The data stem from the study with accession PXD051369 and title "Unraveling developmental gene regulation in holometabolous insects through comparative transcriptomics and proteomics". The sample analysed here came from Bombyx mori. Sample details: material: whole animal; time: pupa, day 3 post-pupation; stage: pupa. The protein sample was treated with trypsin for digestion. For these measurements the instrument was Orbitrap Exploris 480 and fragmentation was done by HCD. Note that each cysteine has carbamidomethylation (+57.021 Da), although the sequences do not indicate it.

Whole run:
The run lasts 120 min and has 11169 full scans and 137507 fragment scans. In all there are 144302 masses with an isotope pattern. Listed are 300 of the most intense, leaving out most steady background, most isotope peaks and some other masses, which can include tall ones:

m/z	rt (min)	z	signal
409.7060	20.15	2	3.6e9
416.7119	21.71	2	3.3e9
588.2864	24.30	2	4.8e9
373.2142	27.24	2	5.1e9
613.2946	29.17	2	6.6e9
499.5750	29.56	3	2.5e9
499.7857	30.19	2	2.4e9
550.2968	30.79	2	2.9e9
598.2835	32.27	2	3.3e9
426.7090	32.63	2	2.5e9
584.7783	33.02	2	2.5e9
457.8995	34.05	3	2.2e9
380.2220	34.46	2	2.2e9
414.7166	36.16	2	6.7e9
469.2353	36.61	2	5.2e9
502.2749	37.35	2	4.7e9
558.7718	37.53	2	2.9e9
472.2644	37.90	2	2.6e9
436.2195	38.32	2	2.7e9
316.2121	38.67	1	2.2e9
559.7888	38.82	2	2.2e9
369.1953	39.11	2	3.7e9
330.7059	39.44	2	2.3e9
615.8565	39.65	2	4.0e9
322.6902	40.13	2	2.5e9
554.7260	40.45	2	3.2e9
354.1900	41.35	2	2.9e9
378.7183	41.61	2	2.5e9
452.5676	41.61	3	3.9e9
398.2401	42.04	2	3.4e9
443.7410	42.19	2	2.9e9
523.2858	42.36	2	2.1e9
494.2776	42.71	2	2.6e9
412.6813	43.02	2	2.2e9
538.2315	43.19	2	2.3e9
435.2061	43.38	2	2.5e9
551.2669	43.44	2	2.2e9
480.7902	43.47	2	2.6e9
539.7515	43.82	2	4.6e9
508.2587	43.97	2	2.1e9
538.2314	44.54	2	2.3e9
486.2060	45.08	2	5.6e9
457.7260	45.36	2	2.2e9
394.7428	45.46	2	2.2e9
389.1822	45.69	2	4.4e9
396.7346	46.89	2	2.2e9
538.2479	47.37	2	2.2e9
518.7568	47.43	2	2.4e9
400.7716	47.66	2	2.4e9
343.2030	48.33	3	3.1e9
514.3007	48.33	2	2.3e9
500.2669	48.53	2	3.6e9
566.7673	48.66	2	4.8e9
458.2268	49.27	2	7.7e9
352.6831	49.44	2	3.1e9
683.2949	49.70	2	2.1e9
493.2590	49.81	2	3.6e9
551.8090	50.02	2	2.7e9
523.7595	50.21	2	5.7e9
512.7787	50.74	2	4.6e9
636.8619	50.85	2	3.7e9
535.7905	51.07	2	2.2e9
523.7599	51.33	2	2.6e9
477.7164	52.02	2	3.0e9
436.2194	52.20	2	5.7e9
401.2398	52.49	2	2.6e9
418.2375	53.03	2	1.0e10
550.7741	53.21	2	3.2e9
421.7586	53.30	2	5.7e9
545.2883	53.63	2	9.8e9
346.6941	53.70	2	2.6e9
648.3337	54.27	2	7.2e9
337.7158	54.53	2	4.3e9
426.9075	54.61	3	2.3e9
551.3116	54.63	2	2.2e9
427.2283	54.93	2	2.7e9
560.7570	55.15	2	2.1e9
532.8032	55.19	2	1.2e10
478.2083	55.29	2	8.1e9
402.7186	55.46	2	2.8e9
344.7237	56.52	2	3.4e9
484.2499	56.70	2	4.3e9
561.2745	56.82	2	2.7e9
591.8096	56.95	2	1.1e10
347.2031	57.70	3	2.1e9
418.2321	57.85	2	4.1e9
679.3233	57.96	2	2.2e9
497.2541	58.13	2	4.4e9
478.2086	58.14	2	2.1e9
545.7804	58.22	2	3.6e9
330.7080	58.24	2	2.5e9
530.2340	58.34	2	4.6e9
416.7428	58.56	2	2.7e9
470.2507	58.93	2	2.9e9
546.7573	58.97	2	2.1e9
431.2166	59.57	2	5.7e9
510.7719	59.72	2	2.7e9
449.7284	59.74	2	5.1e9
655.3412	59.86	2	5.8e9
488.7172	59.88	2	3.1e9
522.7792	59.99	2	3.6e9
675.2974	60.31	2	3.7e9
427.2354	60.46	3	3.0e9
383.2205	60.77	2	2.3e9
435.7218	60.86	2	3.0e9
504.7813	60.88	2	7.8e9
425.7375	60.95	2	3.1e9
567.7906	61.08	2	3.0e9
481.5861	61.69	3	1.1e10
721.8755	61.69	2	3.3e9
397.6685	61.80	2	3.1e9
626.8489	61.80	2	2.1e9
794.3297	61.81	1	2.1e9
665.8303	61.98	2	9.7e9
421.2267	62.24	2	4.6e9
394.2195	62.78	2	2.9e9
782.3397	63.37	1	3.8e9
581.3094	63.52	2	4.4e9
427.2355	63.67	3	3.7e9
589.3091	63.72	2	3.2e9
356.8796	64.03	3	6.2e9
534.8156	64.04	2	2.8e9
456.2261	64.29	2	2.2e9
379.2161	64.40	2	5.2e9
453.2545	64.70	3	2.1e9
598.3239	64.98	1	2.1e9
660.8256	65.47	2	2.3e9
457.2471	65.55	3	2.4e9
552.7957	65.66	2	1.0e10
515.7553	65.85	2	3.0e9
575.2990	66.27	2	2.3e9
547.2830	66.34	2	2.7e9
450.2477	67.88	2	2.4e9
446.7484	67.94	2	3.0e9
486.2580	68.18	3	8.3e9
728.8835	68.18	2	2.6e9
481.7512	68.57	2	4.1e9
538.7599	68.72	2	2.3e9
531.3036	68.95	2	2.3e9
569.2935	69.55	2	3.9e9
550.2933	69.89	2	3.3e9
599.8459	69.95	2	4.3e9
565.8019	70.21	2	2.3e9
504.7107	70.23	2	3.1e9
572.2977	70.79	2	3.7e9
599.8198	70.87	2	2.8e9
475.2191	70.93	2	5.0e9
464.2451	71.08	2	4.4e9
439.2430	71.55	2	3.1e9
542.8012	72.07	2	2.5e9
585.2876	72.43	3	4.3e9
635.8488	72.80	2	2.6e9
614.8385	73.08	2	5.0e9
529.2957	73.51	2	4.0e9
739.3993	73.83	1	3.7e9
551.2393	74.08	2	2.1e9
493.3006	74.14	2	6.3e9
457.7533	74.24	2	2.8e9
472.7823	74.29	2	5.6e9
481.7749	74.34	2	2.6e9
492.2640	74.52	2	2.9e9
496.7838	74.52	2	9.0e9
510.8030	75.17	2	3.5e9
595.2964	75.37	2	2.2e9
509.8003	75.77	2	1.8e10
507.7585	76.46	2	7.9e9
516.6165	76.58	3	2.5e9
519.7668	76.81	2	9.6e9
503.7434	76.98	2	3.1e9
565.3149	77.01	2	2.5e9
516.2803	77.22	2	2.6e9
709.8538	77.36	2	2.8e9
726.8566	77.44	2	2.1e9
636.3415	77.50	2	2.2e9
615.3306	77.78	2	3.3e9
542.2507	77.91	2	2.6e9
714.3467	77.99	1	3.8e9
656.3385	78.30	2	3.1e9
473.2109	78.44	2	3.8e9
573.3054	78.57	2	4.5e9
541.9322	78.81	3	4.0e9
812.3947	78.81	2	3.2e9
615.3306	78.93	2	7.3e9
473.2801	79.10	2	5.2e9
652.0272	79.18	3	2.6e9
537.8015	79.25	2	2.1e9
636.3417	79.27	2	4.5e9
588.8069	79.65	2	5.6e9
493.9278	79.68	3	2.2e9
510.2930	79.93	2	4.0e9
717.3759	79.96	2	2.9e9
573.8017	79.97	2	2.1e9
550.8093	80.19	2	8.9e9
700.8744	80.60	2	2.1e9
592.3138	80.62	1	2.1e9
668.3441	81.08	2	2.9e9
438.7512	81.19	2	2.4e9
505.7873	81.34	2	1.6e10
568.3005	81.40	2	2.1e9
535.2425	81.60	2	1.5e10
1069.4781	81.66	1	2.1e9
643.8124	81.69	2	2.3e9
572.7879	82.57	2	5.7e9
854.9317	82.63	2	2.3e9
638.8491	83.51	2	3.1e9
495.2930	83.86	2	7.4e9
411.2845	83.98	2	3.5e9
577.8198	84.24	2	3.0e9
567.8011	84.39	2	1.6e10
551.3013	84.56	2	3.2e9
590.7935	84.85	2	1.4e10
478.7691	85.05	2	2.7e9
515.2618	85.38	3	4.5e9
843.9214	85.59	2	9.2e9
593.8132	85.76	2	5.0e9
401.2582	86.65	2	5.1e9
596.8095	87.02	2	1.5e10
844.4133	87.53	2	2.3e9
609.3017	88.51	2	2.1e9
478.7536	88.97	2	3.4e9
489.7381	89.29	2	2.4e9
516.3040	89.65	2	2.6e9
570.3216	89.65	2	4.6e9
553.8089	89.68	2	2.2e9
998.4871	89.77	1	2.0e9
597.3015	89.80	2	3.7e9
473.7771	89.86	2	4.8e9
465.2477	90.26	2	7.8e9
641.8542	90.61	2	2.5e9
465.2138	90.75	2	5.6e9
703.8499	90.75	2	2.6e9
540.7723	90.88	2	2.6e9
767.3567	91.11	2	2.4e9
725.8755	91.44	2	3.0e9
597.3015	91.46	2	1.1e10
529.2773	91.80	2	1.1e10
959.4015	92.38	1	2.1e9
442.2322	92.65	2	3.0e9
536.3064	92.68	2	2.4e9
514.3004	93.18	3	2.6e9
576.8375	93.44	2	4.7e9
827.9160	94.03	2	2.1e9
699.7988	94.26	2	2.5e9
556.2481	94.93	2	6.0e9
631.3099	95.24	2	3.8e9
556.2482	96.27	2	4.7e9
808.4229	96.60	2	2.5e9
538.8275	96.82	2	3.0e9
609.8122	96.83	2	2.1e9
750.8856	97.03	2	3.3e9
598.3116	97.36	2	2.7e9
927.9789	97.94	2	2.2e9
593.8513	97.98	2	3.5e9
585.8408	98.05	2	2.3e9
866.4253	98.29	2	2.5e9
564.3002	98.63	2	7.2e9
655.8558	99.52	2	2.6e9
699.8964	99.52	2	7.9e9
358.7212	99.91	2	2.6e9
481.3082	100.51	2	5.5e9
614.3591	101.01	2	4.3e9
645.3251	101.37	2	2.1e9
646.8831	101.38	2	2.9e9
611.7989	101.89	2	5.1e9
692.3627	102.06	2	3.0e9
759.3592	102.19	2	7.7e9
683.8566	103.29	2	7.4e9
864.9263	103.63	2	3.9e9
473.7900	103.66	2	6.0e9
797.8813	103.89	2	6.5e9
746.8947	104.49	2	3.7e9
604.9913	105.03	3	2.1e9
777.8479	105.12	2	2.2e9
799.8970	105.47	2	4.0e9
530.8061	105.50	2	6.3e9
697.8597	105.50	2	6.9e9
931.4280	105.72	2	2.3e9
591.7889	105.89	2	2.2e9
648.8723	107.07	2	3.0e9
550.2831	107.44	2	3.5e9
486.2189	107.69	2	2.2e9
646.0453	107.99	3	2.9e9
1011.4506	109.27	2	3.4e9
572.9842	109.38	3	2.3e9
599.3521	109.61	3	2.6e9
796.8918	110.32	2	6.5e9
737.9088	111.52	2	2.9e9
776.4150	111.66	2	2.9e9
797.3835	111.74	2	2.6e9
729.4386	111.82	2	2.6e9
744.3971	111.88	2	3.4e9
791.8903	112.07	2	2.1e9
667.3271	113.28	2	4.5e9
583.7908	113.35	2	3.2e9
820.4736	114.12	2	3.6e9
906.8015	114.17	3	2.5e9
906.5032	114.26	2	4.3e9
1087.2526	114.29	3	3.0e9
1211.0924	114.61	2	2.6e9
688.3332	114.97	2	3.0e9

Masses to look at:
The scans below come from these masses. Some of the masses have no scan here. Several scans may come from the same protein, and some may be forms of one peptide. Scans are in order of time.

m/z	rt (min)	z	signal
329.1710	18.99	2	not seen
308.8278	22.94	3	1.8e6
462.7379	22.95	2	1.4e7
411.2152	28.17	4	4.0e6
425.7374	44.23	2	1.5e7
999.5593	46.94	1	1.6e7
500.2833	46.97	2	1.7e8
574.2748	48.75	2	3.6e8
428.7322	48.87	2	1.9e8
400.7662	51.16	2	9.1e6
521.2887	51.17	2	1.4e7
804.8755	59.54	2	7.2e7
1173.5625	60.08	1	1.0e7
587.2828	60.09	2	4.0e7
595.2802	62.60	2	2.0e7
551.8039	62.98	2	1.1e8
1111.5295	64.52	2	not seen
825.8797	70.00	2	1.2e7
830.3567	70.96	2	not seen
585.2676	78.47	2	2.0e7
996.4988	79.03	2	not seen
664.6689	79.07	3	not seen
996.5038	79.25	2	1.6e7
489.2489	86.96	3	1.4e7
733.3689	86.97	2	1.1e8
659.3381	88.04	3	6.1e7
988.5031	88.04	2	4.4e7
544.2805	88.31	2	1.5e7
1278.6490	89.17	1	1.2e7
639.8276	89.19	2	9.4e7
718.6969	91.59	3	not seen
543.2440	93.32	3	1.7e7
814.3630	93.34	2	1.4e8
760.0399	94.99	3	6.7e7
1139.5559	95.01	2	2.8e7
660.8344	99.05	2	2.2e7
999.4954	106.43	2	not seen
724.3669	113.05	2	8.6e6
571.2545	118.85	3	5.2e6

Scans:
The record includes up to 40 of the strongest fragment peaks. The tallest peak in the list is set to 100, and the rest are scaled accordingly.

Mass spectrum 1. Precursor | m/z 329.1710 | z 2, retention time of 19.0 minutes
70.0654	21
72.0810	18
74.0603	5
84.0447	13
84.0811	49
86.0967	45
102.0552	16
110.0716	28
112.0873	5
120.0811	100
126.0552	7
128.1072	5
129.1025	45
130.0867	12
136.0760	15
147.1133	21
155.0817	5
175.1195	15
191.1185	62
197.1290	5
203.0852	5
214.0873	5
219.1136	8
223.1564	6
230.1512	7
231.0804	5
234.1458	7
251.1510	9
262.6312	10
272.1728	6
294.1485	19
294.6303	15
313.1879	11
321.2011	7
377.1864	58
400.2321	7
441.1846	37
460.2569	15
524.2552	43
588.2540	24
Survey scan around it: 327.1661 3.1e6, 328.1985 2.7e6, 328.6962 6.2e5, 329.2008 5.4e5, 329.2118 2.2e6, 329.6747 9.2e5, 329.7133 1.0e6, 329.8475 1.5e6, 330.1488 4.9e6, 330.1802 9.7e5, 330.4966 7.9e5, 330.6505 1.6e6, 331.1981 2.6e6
First choice: no peptide assigned

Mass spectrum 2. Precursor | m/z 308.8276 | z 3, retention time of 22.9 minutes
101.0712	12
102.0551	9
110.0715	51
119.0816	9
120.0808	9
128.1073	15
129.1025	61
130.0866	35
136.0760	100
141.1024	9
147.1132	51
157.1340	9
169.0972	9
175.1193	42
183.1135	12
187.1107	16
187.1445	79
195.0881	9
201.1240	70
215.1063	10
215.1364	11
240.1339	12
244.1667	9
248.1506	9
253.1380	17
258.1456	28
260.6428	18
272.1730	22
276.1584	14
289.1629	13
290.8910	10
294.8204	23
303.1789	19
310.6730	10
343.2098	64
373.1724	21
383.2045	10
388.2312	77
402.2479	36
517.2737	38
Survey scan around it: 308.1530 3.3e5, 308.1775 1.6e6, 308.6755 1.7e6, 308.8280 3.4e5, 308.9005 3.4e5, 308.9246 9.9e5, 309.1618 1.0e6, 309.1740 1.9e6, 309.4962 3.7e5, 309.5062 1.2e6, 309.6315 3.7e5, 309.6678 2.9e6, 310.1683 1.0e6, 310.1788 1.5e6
First choice: KEDLYEK - high
Source protein: Translation elongation factor 2 (tef2, Q1HPK6)
Ions assigned:
136.08,immonium Y
129.10,y1-18
147.11,y1
130.09,y1-17
258.15,b2
373.17,b3
276.16,y2
240.13,b2-18
102.06,immonium E

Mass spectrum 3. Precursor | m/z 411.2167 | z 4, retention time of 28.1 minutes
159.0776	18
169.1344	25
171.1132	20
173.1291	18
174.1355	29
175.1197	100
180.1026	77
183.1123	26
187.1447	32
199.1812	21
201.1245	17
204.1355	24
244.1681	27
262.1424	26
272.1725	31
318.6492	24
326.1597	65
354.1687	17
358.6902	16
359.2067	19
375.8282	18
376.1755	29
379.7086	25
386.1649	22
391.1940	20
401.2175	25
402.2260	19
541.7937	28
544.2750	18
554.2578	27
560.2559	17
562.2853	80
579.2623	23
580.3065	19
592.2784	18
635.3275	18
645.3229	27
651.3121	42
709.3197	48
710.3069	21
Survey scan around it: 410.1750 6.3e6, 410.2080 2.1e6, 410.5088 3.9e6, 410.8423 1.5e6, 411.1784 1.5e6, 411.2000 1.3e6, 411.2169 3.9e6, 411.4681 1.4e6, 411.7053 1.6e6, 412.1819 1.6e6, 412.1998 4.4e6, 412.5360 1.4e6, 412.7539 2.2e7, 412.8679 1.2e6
First choice: IGVTIKHEDSDKDGK - low
Source protein: Translation elongation factor 2 (tef2, Q1HPK6), if the peptide is right
Ions assigned:
562.29,y5
204.14,y2
171.11,b2
544.28,y5-18

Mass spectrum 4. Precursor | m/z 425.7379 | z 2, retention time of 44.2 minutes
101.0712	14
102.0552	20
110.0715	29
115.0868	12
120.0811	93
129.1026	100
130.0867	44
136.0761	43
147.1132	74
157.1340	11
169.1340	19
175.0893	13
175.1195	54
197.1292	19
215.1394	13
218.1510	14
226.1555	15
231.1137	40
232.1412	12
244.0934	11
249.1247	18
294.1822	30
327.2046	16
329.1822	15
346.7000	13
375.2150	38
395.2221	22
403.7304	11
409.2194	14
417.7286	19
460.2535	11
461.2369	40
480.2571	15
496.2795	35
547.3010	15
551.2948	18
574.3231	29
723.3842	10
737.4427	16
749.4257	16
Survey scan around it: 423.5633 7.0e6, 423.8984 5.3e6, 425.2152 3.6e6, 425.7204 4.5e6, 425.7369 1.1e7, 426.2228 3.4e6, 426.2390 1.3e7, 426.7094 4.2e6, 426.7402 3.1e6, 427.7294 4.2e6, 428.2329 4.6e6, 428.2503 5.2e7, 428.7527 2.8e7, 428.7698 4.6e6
First choice: TGT(-18.01)ITTFK - moderate; else TGTIT(-18.01)TFK - very low; else T(-18.01)GTITTFK - very low
Positional isomers that this scan does not fully resolve.
Source protein: Translation elongation factor 2 (tef2, Q1HPK6), if the peptide is right
Ions assigned (best match):
129.10,y1-18
120.08,immonium F
147.11,y1
130.09,y1-17
375.22,y7^2
496.28,y4
294.18,y2
749.43,y7
346.70,y6^2

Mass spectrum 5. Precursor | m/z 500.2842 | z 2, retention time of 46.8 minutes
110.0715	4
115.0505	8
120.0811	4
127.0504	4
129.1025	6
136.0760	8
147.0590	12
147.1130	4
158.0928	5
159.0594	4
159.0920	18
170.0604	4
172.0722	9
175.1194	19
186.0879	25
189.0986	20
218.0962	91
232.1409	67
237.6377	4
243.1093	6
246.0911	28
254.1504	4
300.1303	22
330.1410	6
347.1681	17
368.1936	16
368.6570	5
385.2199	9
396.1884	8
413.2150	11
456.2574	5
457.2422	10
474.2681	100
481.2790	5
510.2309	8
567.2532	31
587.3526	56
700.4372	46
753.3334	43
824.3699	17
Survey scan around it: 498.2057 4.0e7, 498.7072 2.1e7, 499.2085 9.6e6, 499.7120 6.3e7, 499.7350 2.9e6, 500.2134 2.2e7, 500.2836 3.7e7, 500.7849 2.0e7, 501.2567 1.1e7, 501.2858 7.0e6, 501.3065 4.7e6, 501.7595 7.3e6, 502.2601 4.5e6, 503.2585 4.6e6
First choice: GGGQIIPTTR - very high
Source protein: Translation elongation factor 2 (tef2, Q1HPK6)
Ions assigned:
474.27,y4
587.35,y5
700.44,y6
300.13,b4
175.12,y1
413.22,b5
457.24,y4-17
172.07,b3
385.22,a5
115.05,b2
396.19,b5-17
243.11,internal GGQ
456.26,y4-18
158.09,y1-17

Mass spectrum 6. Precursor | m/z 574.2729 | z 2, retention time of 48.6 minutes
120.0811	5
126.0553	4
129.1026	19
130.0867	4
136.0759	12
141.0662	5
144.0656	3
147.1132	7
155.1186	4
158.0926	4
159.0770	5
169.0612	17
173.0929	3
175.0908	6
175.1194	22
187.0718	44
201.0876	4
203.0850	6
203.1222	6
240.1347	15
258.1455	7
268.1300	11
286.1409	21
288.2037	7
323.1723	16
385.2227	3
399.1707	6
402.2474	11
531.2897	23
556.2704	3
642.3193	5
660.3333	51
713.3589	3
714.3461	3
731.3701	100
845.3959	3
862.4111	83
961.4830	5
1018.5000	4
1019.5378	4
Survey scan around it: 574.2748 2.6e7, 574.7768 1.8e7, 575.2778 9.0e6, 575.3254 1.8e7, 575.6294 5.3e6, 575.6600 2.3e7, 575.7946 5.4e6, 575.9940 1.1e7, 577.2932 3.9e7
First choice: EGVMAEENLR - very high
Source protein: Translation elongation factor 2 (tef2, Q1HPK6)
Ions assigned:
731.37,y6
862.41,y7
660.33,y5
187.07,b2
531.29,y4
175.12,y1
286.14,b3
169.06,b2-18
402.25,y3
268.13,b3-18
288.20,y2
258.15,a3
175.09,internal MA-28
399.17,b4-18
203.09,internal MA
642.32,y5-18
159.08,a2
961.48,y8
201.09,internal AE
158.09,y1-17
1018.50,y9
713.36,y6-18
385.22,y3-17
173.09,internal AE-28
714.35,y6-17

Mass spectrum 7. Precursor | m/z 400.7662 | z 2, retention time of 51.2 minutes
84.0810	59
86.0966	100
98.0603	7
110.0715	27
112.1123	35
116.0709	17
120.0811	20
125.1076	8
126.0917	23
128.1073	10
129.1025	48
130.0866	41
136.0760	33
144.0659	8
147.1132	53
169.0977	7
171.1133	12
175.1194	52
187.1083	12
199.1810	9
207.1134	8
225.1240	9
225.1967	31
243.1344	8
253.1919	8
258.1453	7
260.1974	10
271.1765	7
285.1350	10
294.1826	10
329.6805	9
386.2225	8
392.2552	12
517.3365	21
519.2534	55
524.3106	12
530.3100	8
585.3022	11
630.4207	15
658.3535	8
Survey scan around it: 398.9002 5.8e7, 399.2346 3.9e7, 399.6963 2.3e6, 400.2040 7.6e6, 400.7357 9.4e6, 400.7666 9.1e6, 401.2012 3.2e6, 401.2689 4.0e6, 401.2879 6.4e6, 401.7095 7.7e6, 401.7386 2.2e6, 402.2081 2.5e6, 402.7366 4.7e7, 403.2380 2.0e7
First choice: (+42.01)-KIGVTIK - moderate; else GLGILSLK - very low
More than one sequence is compatible with the scan.
Source protein: Translation elongation factor 2 (tef2, Q1HPK6), if the peptide is right
Ions assigned (best match):
86.10,immonium L/I
84.08,immonium K-17
147.11,y1
129.10,y1-18
130.09,y1-17
517.34,y5
630.42,y6
392.26,parent-17^2
524.31,b5-17
171.11,b1
260.20,y2
258.15,internal GVT

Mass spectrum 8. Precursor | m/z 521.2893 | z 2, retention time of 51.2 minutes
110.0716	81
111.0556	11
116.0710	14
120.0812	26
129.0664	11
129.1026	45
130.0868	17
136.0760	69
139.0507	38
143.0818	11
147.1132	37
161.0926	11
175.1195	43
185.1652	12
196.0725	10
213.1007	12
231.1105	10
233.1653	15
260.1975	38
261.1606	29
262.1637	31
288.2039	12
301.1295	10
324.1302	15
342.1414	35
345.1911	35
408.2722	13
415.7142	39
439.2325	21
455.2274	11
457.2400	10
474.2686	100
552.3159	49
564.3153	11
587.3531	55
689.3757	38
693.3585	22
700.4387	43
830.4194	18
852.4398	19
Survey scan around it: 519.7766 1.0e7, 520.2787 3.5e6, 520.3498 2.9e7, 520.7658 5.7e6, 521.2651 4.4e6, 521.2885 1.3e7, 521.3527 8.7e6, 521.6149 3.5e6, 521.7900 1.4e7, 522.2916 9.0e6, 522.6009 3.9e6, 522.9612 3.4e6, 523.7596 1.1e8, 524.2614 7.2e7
First choice: (+42.01)-GGGQIIPTTR - very low
Source protein: Translation elongation factor 2 (tef2, Q1HPK6), if the peptide is right
Ions assigned:
474.27,y4
587.35,y5
175.12,y1
700.44,y6
139.05,b2-18
342.14,b4
324.13,b4-18
129.07,a2
455.23,b5
457.24,y4-17
196.07,b3-18

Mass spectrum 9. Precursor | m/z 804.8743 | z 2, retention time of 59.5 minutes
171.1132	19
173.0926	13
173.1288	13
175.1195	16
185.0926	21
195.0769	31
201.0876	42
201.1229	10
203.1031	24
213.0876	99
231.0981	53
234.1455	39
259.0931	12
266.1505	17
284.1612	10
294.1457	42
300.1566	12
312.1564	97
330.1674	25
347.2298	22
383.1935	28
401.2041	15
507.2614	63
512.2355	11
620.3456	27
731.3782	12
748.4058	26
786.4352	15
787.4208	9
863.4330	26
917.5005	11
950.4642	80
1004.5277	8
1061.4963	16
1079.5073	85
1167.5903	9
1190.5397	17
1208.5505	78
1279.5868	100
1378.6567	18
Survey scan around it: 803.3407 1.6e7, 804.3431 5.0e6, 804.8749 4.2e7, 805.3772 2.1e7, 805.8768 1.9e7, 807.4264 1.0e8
First choice: ETVAEESDQLCLSK - very high
Source protein: Translation elongation factor 2 (tef2, Q1HPK6)
Ions assigned:
1279.59,y11
213.09,b2-18
312.16,b3-18
1079.51,y9
950.46,y8
1208.55,y10
507.26,y4
231.10,b2
201.09,internal AE
234.15,y2
383.19,b4-18
620.35,y5
748.41,y6
863.43,y7
330.17,b3
203.10,a2
347.23,y3
171.11,internal VA
1378.66,y12
1190.54,y10-18
1061.50,y9-18
401.20,b4
173.13,internal TV-28
173.09,internal AE-28
731.38,y6-17
259.09,internal EE
300.16,internal VAE
512.24,b5-18
201.12,internal TV

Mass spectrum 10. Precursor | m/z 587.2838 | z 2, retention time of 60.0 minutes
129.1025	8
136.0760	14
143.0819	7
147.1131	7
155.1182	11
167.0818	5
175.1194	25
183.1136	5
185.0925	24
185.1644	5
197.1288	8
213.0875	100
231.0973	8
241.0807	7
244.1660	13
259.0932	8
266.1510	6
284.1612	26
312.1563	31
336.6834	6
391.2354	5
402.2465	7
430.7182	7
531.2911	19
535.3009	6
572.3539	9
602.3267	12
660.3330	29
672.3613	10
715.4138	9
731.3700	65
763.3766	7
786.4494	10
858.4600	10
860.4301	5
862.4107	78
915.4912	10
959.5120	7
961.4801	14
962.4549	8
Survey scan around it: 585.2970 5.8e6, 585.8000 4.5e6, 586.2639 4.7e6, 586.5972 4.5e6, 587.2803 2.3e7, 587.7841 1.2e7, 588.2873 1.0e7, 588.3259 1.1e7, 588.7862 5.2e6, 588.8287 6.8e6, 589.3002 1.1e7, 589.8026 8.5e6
Compared with scan 6, this peptide measures about 26.02 Da heavier. Recurring here: scan 6's y1, y3, y4, y5, y6, y7 and y8. Moved by the same mass: that scan's b2 to 213.09, b3 to 312.16.
First choice: (+26.02)-EGVMAEENLR - high
Source protein: Translation elongation factor 2 (tef2, Q1HPK6)
Ions assigned:
213.09,b2
862.41,y7
731.37,y6
312.16,b3
660.33,y5
284.16,a3
175.12,y1
185.09,a2
531.29,y4
961.48,y8
259.09,internal EE
231.10,internal EE-28
402.25,y3
241.08,internal EE-18

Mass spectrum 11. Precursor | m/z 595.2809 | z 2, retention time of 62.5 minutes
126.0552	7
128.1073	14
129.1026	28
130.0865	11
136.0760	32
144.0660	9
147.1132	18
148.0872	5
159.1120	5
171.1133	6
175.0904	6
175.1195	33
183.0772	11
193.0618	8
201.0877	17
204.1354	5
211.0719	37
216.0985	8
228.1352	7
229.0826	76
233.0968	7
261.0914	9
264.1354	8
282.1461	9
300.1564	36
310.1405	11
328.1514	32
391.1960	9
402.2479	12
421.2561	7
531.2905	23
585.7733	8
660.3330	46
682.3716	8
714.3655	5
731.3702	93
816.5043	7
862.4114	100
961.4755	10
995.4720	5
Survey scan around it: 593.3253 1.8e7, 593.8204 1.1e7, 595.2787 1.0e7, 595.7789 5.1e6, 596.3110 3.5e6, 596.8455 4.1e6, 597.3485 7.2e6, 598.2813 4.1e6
Relative to scan 6, this peptide measures about 42.02 Da heavier. Recurring here: scan 6's y1, y3, y4, y5, y6, y7 and y8. Shifted by that mass: that scan's b2 to 229.08, b3 to 328.15.
First choice: (+42.01)-EGVMAEENLR - moderate
Source protein: Translation elongation factor 2 (tef2, Q1HPK6), if the peptide is right
Ions assigned:
862.41,y7
731.37,y6
229.08,b2
660.33,y5
211.07,b2-18
300.16,a3
175.12,y1
328.15,b3
531.29,y4
201.09,a2
402.25,y3
310.14,b3-18
961.48,y8
144.07,a1
228.14,internal NL

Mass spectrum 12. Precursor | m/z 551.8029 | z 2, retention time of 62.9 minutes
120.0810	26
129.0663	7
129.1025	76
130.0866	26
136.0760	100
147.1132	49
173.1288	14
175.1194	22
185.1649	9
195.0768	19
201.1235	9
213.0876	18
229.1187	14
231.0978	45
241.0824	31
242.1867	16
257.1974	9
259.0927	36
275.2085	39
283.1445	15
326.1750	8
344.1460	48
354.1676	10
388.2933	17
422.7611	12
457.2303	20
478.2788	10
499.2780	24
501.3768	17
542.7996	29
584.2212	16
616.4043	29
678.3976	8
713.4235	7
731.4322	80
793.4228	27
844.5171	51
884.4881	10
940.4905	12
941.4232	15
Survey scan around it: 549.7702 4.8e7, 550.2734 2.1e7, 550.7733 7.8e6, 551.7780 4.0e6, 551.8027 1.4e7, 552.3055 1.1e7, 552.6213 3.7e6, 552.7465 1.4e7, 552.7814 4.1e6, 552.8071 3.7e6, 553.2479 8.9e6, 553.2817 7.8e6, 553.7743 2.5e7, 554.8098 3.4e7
First choice: EEIDDLLKK - very high
Source protein: Translation elongation factor 2 (tef2, Q1HPK6)
Ions assigned:
731.43,y6
129.10,y1-18
844.52,y7
147.11,y1
344.15,internal IDD
231.10,a2
275.21,y2
259.09,b2
241.08,b2-18
542.80,parent-18^2
616.40,y5
130.09,y1-17
457.23,internal IDDL
501.38,y4
388.29,y3
584.22,b5-18
242.19,internal LK
229.12,internal ID
422.76,y7^2
478.28,y8-18^2
354.17,b3-18
257.20,y2-18
201.12,internal ID-28
713.42,y6-18

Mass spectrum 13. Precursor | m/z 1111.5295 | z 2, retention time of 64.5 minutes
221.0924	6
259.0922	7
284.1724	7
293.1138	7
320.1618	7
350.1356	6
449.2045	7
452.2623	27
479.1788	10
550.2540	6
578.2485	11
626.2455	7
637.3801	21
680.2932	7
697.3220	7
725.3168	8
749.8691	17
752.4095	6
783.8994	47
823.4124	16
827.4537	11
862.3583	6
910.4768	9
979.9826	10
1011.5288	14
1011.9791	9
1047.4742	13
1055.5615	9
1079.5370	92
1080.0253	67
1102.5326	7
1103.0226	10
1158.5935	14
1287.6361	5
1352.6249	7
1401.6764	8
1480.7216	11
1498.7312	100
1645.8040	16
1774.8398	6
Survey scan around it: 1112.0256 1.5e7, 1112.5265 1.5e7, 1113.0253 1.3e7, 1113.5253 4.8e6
First choice: AQPM(+15.99)PDGLPEDIDEGRVNPR - low
Source protein: Translation elongation factor 2 (tef2, Q1HPK6), if the peptide is right
Ions assigned:
1079.54,parent-64^2
783.90,y14^2
827.45,y7
979.98,y18-64^2
1103.02,parent-17^2
1055.56,y9
1011.98,y18^2
1102.53,parent-18^2
Likely also present: VGYEEFPNEFTSADGKPAHK, charge 2, m/z 1112.02; its peaks: y2 284.17, b3 320.16, b4 449.20, y4 452.26, b5 578.25, y6 637.38, b6 725.32, y7 752.41, y9 910.48, y10 1011.53, y11 1158.59, y12 1287.64, y13 1401.68, y14 1498.73, y15 1645.80, y16 1774.84

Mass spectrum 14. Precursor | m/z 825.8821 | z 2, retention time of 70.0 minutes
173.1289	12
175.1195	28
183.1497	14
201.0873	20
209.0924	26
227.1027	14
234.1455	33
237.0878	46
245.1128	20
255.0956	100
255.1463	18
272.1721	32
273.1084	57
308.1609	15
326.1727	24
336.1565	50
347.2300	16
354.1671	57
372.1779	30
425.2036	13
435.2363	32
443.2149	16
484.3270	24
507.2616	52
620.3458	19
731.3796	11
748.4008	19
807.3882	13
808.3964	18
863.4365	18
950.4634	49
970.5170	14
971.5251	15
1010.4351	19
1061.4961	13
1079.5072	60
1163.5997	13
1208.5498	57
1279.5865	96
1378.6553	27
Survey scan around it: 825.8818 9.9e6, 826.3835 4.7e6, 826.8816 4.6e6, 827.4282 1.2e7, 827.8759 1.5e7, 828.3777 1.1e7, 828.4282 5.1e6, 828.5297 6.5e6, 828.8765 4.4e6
Relative to scan 9, this peptide measures about 42.02 Da heavier. The peaks in common include scan 9's y5, y6, y7, y8, y9, y10, y11 and y12. Moved by the same mass: scan 9's b2 to 273.11, b3 to 372.18, b4 to 443.21.
First choice: (+42.01)-ETVAEESDQLCLSK - high
Source protein: Translation elongation factor 2 (tef2, Q1HPK6)
Ions assigned:
255.10,b2-18
1279.59,y11
1079.51,y9
1208.55,y10
354.17,b3-18
273.11,b2
507.26,y4
950.46,y8
234.15,y2
372.18,b3
1378.66,y12
201.09,internal AE
245.11,a2
748.40,y6
620.35,y5
863.44,y7
443.21,b4
347.23,y3
425.20,b4-18
1061.50,y9-18
731.38,y6-17

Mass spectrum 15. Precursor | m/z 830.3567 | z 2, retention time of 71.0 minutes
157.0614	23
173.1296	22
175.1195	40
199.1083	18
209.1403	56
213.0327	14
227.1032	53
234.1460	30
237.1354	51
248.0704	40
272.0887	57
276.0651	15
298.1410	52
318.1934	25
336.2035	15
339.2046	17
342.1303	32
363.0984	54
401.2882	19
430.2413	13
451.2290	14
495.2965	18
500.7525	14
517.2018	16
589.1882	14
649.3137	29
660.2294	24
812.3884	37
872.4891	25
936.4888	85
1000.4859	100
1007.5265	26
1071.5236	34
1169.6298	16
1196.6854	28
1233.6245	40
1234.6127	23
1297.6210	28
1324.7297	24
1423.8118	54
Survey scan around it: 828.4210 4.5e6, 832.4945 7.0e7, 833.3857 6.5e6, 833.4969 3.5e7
First choice: SCDPEAPLM(+15.99)M(+15.99)YVSK - high
Source protein: Translation elongation factor 2 (tef2, Q1HPK6)
Ions assigned:
1000.49,y8
936.49,y8-64
363.10,b3
298.14,internal PEA
248.07,b2
1233.62,y11-64
1071.52,y9
342.13,internal DPE
234.15,y2
649.31,y11^2
1297.62,y11
1007.53,y9-64
660.23,b6
589.19,b5

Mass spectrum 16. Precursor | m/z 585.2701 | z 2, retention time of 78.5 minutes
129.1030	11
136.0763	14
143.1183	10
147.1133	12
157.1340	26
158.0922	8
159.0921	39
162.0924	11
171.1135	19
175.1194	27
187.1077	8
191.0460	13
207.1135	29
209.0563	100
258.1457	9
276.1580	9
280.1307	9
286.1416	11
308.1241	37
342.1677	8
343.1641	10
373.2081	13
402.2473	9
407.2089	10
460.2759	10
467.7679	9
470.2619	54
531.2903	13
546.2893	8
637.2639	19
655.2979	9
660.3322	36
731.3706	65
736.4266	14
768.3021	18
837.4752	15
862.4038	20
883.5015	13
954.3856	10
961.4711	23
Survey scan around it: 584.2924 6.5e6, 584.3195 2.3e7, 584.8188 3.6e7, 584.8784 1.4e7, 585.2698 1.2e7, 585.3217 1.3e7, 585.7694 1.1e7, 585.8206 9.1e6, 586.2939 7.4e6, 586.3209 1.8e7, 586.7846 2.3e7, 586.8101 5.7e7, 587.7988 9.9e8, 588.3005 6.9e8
Compared with scan 6, this peptide measures about 21.99 Da heavier. Recurring here: that scan's y1, y3, y4, y5, y6, y7 and y8.
First choice: EGVMAEENLR + a sodium ion in place of a proton (+21.982 Da) (site open) - high
Source protein: Translation elongation factor 2 (tef2, Q1HPK6)
Ions assigned:
209.06,b2
731.37,y6
308.12,b3
660.33,y5
175.12,y1
961.47,y8
862.40,y7
191.05,b2-18
531.29,y4
280.13,a3
402.25,y3
158.09,y1-17

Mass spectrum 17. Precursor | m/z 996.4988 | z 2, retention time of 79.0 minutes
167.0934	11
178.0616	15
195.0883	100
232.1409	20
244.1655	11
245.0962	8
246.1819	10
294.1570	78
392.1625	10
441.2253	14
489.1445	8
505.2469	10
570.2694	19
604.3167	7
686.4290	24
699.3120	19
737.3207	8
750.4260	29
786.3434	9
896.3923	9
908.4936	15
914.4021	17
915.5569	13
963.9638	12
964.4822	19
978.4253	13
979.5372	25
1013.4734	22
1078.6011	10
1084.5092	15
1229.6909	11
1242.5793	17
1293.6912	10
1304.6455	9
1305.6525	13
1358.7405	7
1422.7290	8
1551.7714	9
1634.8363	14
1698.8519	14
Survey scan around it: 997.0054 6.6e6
First choice: GHVFEESQVAGTPM(+15.99)FIVK - very high
Source protein: Translation elongation factor 2 (tef2, Q1HPK6)
Ions assigned:
195.09,b2
294.16,b3
750.43,y6
979.54,y9
686.43,y6-64
1013.47,b9
570.27,b5
699.31,b6
1242.58,b12
914.40,b8
908.49,y8
1084.51,b10
441.23,b4
1698.85,y15
167.09,a2
1229.69,y12-64
505.25,internal PM(+15.99)FI
1293.69,y12
246.18,y2
392.16,internal PM(+15.99)F
1078.60,y10
786.34,b7
896.39,b8-18
1551.77,y14
1422.73,y13
245.10,internal PM(+15.99)
1358.74,y13-64
604.32,internal PM(+15.99)FIV

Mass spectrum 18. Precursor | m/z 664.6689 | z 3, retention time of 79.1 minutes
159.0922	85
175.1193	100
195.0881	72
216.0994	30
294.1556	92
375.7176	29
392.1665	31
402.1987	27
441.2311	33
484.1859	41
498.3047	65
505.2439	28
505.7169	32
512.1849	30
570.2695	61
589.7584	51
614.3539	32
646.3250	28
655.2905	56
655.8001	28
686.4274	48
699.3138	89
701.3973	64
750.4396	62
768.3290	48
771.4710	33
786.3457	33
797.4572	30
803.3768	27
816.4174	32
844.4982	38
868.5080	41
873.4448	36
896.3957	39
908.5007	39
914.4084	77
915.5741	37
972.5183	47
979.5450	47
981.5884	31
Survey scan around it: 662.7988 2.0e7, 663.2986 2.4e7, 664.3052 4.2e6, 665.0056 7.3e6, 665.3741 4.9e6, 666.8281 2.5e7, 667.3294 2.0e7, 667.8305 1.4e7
Same neutral mass as scan 17, in a different charge state and at about the same time. Shared peaks include scan 17's b4, b5, b6, b7, b8, y6, y8 and y9.
First choice: GHVFEESQVAGTPM(+15.99)FIVK - very high
Source protein: Translation elongation factor 2 (tef2, Q1HPK6)
Ions assigned:
294.16,b3
699.31,b6
914.41,b8
195.09,b2
750.44,y6
570.27,b5
768.33,b7-18
686.43,y6-64
979.55,y9
896.40,b8-18
908.50,y8
844.50,y8-64
441.23,b4
786.35,b7
392.17,internal PM(+15.99)F
375.72,y6^2

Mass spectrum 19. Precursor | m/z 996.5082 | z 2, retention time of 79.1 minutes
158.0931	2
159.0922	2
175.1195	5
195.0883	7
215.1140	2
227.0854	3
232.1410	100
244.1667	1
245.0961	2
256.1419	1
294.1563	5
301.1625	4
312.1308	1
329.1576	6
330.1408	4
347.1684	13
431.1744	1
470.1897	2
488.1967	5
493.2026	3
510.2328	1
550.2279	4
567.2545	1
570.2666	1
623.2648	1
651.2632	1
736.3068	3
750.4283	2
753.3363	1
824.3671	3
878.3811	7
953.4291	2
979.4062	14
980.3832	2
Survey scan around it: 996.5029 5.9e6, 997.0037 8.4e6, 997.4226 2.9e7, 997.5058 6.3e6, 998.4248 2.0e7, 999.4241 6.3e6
Same neutral mass as scan 18, at another charge and at about the same time. The peaks in common include that scan's b2, b3, b5 and y6.
First choice: GHVFEESQVAGTPM(+15.99)FIVK - low
Source protein: Translation elongation factor 2 (tef2, Q1HPK6), if the peptide is right
Ions assigned:
195.09,b2
294.16,b3
750.43,y6
570.27,b5

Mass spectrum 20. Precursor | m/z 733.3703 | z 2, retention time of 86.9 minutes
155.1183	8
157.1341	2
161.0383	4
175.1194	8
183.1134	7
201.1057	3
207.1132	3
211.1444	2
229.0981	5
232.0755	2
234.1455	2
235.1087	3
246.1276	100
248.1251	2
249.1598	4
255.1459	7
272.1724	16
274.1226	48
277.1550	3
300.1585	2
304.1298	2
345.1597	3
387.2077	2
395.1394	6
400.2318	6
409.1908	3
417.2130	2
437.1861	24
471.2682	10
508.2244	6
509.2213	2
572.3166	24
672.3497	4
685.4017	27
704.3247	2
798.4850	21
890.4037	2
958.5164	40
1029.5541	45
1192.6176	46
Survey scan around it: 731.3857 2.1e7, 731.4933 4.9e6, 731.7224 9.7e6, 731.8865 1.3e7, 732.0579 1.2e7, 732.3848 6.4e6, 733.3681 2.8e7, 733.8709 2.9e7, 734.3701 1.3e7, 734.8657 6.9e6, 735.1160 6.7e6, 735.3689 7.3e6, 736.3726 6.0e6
First choice: CLYACLLTAQPR - very high
Source protein: Translation elongation factor 2 (tef2, Q1HPK6)
Ions assigned:
246.13,a2
274.12,b2
1192.62,y10
1029.55,y9
958.52,y8
685.40,y6
572.32,y5
437.19,b3
798.49,y7
272.17,y2
471.27,y4
175.12,y1
255.15,y2-17
395.14,internal YAC
508.22,b4
400.23,y3
249.16,internal LY-28
345.16,internal ACL
277.16,internal LY
409.19,a3
235.11,internal YA
207.11,internal YA-28
232.08,internal AC
387.21,internal CLL

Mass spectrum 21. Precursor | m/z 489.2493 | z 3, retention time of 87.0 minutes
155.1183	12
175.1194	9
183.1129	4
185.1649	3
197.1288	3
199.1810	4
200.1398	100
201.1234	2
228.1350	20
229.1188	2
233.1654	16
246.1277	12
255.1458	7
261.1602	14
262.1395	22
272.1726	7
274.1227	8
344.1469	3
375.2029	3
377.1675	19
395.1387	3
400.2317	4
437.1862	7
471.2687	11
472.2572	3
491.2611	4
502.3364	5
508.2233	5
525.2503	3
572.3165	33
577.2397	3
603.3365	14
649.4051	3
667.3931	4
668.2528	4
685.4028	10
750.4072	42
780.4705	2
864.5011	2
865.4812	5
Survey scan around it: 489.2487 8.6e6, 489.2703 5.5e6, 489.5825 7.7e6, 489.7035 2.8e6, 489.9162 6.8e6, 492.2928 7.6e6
Same neutral mass as scan 20, at another charge and at about the same time. Shared peaks include that scan's b3, b4, y1, y2, y3, y4, y5 and y6.
First choice: CLYACLLTAQPR - very high
Source protein: Translation elongation factor 2 (tef2, Q1HPK6)
Ions assigned:
572.32,y5
246.13,a2
471.27,y4
685.40,y6
175.12,y1
274.12,b2
255.15,y2-17
437.19,b3
272.17,y2
508.22,b4
668.25,b5
400.23,y3
667.39,y6-18
395.14,internal YAC
780.47,y7-18

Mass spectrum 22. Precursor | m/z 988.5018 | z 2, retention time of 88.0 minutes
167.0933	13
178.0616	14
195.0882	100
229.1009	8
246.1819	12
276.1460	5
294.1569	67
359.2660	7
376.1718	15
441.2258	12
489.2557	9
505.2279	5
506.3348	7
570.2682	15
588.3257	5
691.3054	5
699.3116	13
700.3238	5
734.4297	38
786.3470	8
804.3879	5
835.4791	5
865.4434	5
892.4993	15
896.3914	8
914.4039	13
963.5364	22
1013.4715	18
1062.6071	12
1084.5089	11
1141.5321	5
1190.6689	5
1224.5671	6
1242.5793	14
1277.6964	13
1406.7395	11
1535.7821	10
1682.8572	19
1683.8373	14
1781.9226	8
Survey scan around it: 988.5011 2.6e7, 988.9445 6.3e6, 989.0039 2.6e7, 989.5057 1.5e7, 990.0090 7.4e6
Compared with scan 17, this peptide measures about 15.99 Da lighter. The peaks in common include that scan's b5, b6, b7, b8, b9, b10, b12 and y2. Moved by the same mass: that scan's y6 to 734.43, y8 to 892.50, y9 to 963.54, y10 to 1062.61, y12 to 1277.70.
First choice: GHVFEESQVAGTPMFIVK - very high
Source protein: Translation elongation factor 2 (tef2, Q1HPK6)
Ions assigned:
195.09,b2
294.16,b3
734.43,y6
963.54,y9
1682.86,y15
1013.47,b9
892.50,y8
376.17,internal PMF
570.27,b5
1242.58,b12
699.31,b6
914.40,b8
1277.70,y12
167.09,a2
246.18,y2
441.23,b4
1062.61,y10
1406.74,y13
1084.51,b10
1535.78,y14
489.26,internal PMFI
1781.92,y16
786.35,b7
896.39,b8-18
229.10,internal PM
359.27,y3
506.33,y4
1224.57,b12-18
276.15,b3-18
835.48,y7
505.23,internal VFEE
1141.53,b11
588.33,internal PMFIV
1190.67,y11

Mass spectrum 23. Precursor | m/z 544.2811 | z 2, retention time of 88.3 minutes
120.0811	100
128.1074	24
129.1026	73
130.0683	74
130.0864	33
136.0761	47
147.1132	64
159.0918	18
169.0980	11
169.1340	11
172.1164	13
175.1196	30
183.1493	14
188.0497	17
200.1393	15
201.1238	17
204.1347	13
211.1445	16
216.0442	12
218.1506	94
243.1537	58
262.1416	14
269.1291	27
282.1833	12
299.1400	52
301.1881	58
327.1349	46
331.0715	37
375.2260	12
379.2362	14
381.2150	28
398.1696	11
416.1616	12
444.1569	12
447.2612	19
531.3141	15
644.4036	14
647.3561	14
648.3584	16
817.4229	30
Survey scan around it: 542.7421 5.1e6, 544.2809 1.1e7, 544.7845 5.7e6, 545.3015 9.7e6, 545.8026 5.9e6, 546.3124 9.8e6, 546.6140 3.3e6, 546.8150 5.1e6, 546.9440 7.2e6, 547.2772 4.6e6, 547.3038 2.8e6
First choice: (+26.02)-IMGPNFTPGK - low
Source protein: Translation elongation factor 2 (tef2, Q1HPK6), if the peptide is right
Ions assigned:
120.08,immonium F
129.10,y1-18
147.11,y1
243.15,a2
301.19,y3
130.09,y1-17
817.42,y8
204.13,y2

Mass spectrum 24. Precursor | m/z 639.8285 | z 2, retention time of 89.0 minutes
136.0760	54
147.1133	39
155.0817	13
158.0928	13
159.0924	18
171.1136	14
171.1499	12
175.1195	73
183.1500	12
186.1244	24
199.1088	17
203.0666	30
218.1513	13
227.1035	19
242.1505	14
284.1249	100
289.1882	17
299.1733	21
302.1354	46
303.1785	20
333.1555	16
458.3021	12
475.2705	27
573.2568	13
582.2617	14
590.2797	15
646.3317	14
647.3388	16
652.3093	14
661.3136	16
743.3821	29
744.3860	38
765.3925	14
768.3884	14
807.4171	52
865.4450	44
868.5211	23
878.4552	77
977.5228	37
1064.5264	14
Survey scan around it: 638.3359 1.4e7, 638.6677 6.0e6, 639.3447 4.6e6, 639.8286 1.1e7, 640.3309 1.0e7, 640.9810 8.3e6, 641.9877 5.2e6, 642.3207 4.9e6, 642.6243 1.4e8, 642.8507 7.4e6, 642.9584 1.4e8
First choice: DSVVAGFQWAAK - very high
Source protein: Translation elongation factor 2 (tef2, Q1HPK6)
Ions assigned:
284.12,b3-18
878.46,y8
807.42,y7
302.14,b3
147.11,y1
977.52,y9
203.07,b2
475.27,y4
159.09,immonium W
289.19,y3
333.16,internal GFQ
171.11,internal VA
218.15,y2

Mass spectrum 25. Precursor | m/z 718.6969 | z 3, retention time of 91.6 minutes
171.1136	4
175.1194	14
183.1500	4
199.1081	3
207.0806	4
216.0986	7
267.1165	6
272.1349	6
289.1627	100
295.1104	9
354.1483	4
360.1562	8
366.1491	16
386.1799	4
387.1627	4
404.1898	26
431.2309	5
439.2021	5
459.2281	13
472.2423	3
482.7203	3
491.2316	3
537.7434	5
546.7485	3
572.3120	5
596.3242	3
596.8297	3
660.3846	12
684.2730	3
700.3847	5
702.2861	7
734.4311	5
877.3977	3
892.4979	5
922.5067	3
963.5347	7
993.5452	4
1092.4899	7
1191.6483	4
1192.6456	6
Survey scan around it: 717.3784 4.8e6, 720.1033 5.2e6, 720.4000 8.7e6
First choice: RGHVFEESQVAGTPMFIVK with a sodium ion in place of a proton (+21.982 Da) (unlocalised) - low
Source protein: Translation elongation factor 2 (tef2, Q1HPK6), if the peptide is right
Ions assigned:
963.53,y9
1092.49,b9
439.20,b7^2
537.74,b9-18^2
734.43,y6
892.50,y8
546.75,b9^2
877.40,b7
482.72,b8^2

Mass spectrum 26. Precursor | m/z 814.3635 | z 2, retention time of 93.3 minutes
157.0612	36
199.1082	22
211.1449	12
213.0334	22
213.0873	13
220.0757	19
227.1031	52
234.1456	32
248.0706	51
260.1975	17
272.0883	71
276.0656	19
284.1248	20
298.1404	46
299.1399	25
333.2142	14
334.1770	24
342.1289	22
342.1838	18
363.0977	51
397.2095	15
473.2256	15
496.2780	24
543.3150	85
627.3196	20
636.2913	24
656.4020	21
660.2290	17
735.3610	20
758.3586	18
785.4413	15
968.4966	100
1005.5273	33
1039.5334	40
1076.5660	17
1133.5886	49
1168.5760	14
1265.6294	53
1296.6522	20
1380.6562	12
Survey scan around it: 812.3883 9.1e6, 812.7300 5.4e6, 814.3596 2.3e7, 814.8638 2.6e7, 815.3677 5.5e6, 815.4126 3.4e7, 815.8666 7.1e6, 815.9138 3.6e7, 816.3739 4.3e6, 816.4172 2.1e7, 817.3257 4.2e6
Relative to scan 15, the neutral mass is about 31.99 Da lighter. Shared peaks include scan 15's b2, b3, b6 and y2. Shifted by that mass: scan 15's y8 to 968.50, y9 to 1039.53, y11 to 1265.63.
First choice: SCDPEAPLMMYVSK - very high
Source protein: Translation elongation factor 2 (tef2, Q1HPK6)
Ions assigned:
968.50,y8
1265.63,y11
248.07,b2
363.10,b3
298.14,internal PEA
1039.53,y9
234.15,y2
636.29,internal PLMMY
496.28,y4
342.13,internal DPE
627.32,y5
735.36,internal PLMMYV
220.08,a2
342.18,internal PLM
758.36,y6
660.23,b6
473.23,internal PLMM
1168.58,y10
333.21,y3
1380.66,y12

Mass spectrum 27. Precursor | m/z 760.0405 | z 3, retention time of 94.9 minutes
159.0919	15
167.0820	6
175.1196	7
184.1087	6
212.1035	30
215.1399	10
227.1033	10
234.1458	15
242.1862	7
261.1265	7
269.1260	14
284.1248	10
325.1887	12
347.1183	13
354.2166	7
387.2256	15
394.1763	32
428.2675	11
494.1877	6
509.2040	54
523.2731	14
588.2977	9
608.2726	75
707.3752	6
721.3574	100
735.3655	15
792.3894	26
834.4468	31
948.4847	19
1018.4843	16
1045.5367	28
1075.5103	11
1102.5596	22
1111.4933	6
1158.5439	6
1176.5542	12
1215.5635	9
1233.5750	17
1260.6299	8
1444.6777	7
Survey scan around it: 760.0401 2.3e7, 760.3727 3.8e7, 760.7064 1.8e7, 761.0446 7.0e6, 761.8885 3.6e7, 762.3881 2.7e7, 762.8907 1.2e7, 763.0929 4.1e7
First choice: KIWCFGPEGTGPNILVDCSK - very high
Source protein: Translation elongation factor 2 (tef2, Q1HPK6)
Ions assigned:
721.36,y6
608.27,y5
509.20,y4
394.18,y3
834.45,y7
212.10,internal PN
1045.54,y9
792.39,b6
1102.56,y10
948.48,y8
1233.58,b11
1018.48,b8
735.37,b5
159.09,immonium W
234.15,y2
523.27,y9^2
269.13,internal GPN
347.12,internal WC
325.19,internal PNI
1176.55,b10
428.27,b3
1075.51,b9
284.12,internal GPE
227.10,internal PE
1215.56,b11-18
588.30,b4
1260.63,y12
242.19,b2
1444.68,b13
707.38,a5
494.19,internal WCF
1158.54,b10-18
184.11,internal PN-28

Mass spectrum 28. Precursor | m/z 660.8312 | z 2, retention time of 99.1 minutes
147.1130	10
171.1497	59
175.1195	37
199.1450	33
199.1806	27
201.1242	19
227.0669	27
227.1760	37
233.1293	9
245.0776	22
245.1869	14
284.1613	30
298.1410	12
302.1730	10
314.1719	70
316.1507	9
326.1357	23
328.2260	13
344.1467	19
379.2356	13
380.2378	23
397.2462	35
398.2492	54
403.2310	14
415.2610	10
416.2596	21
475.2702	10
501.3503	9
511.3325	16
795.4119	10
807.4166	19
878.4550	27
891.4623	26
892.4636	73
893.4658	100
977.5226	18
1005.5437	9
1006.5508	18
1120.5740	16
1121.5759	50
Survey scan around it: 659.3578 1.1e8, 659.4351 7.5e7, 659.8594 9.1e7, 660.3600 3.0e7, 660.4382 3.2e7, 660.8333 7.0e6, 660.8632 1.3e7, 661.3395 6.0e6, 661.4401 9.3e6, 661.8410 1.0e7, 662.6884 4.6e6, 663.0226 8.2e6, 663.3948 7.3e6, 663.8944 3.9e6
Compared with scan 24, the neutral mass is about 42.01 Da heavier. The peaks in common include scan 24's y1, y4, y7, y8 and y9. Moved by the same mass: scan 24's b2 to 245.08, b3 to 344.15.
First choice: (+42.01)-DSVVAGFQWAAK - moderate
Source protein: Translation elongation factor 2 (tef2, Q1HPK6), if the peptide is right
Ions assigned:
227.07,b2-18
878.46,y8
326.14,b3-18
245.08,b2
807.42,y7
344.15,b3
201.12,y2-17
977.52,y9
475.27,y4
147.11,y1
316.15,a3

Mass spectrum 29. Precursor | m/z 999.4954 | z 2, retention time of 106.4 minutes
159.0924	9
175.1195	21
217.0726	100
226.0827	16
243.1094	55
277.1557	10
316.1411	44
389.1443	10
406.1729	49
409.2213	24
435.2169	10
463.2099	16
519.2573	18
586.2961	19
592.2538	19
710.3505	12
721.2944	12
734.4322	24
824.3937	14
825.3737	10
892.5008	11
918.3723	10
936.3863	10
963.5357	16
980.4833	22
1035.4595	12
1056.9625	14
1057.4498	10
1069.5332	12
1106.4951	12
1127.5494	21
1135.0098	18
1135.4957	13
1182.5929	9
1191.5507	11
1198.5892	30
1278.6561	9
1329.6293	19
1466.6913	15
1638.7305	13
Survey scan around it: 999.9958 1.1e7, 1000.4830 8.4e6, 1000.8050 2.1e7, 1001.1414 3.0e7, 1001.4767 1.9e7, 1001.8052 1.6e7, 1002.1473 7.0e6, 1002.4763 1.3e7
First choice: no confident match

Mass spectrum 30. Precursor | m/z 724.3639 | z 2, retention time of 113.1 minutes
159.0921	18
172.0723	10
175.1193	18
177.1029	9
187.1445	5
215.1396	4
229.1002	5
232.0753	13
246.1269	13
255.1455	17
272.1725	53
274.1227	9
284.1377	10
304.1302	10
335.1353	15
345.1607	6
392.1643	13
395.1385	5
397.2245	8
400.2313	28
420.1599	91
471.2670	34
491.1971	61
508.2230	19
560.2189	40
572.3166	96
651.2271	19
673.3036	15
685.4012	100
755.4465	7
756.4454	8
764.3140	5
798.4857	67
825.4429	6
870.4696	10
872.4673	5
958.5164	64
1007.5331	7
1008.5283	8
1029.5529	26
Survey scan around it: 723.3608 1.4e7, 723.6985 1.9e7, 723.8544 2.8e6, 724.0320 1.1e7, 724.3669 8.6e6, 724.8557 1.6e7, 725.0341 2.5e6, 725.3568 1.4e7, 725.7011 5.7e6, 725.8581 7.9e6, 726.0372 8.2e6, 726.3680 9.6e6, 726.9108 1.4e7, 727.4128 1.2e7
First choice: unassigned

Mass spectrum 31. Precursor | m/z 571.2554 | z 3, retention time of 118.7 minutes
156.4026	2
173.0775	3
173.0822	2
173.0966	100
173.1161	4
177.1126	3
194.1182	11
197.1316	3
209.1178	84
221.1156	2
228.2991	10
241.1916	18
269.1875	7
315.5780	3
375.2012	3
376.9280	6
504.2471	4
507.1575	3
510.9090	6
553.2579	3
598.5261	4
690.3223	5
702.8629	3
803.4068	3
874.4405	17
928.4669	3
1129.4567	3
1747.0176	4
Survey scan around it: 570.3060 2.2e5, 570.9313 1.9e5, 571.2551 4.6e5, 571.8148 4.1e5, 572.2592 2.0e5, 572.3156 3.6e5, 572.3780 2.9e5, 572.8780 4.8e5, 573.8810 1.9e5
First choice: not identified

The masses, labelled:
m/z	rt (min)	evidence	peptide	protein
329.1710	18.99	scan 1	unlabelled	-
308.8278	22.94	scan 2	KEDLYEK	tef2
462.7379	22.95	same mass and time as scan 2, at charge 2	KEDLYEK	tef2
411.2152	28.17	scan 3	IGVTIKHEDSDKDGK (uncertain)	tef2, if the peptide is right
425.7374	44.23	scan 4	TGT(-18.01)ITTFK (uncertain)	tef2, if the peptide is right
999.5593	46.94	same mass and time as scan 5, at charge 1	GGGQIIPTTR	tef2
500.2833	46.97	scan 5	GGGQIIPTTR	tef2
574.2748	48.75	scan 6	EGVMAEENLR	tef2
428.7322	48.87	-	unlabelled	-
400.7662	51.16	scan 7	(+42.01)-KIGVTIK (uncertain)	tef2, if the peptide is right
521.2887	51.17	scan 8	(+42.01)-GGGQIIPTTR (only a guess)	tef2, if the peptide is right
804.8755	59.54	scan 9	ETVAEESDQLCLSK	tef2
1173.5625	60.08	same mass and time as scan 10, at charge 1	(+26.02)-EGVMAEENLR	tef2
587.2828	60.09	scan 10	(+26.02)-EGVMAEENLR	tef2
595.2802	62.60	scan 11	(+42.01)-EGVMAEENLR (uncertain)	tef2, if the peptide is right
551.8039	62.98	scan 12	EEIDDLLKK	tef2
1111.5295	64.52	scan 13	AQPM(+15.99)PDGLPEDIDEGRVNPR (uncertain)	tef2, if the peptide is right
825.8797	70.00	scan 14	(+42.01)-ETVAEESDQLCLSK	tef2
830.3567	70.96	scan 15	SCDPEAPLM(+15.99)M(+15.99)YVSK	tef2
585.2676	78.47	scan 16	EGVMAEENLR + a sodium ion in place of a proton (+21.982 Da) (site open)	tef2
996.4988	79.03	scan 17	GHVFEESQVAGTPM(+15.99)FIVK	tef2
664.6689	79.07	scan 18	GHVFEESQVAGTPM(+15.99)FIVK	tef2
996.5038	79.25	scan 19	GHVFEESQVAGTPM(+15.99)FIVK (uncertain)	tef2, if the peptide is right
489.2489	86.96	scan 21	CLYACLLTAQPR	tef2
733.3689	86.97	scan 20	CLYACLLTAQPR	tef2
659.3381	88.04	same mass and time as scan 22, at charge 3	GHVFEESQVAGTPMFIVK	tef2
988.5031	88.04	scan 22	GHVFEESQVAGTPMFIVK	tef2
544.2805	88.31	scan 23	(+26.02)-IMGPNFTPGK (only a guess)	tef2, if the peptide is right
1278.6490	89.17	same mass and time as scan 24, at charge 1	DSVVAGFQWAAK	tef2
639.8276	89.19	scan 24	DSVVAGFQWAAK	tef2
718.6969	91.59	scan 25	RGHVFEESQVAGTPMFIVK + a sodium ion in place of a proton (+21.982 Da) (site open) (only a guess)	tef2, if the peptide is right
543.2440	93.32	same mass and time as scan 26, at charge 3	SCDPEAPLMMYVSK	tef2
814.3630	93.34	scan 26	SCDPEAPLMMYVSK	tef2
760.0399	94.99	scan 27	KIWCFGPEGTGPNILVDCSK	tef2
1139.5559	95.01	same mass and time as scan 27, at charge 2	KIWCFGPEGTGPNILVDCSK	tef2
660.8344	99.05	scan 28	(+42.01)-DSVVAGFQWAAK (uncertain)	tef2, if the peptide is right
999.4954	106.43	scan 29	unlabelled	-
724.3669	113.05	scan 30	unlabelled	-
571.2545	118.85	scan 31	unlabelled	-

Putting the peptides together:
- Scans 2, 5, 6, 9, 10, 12, 14, 15, 16, 17, 18, 20, 21, 22, 24, 26 and 27: 10 peptides of Translation elongation factor 2 (tef2, Q1HPK6). These scans cover residues 296-304, 373-386, 425-431, 567-580, 634-653, 663-684, 703-712, 714-725 and 754-771 of its 844 residues. Scans 3, 4, 7, 8, 11, 13, 19, 23, 25 and 28 may belong here too.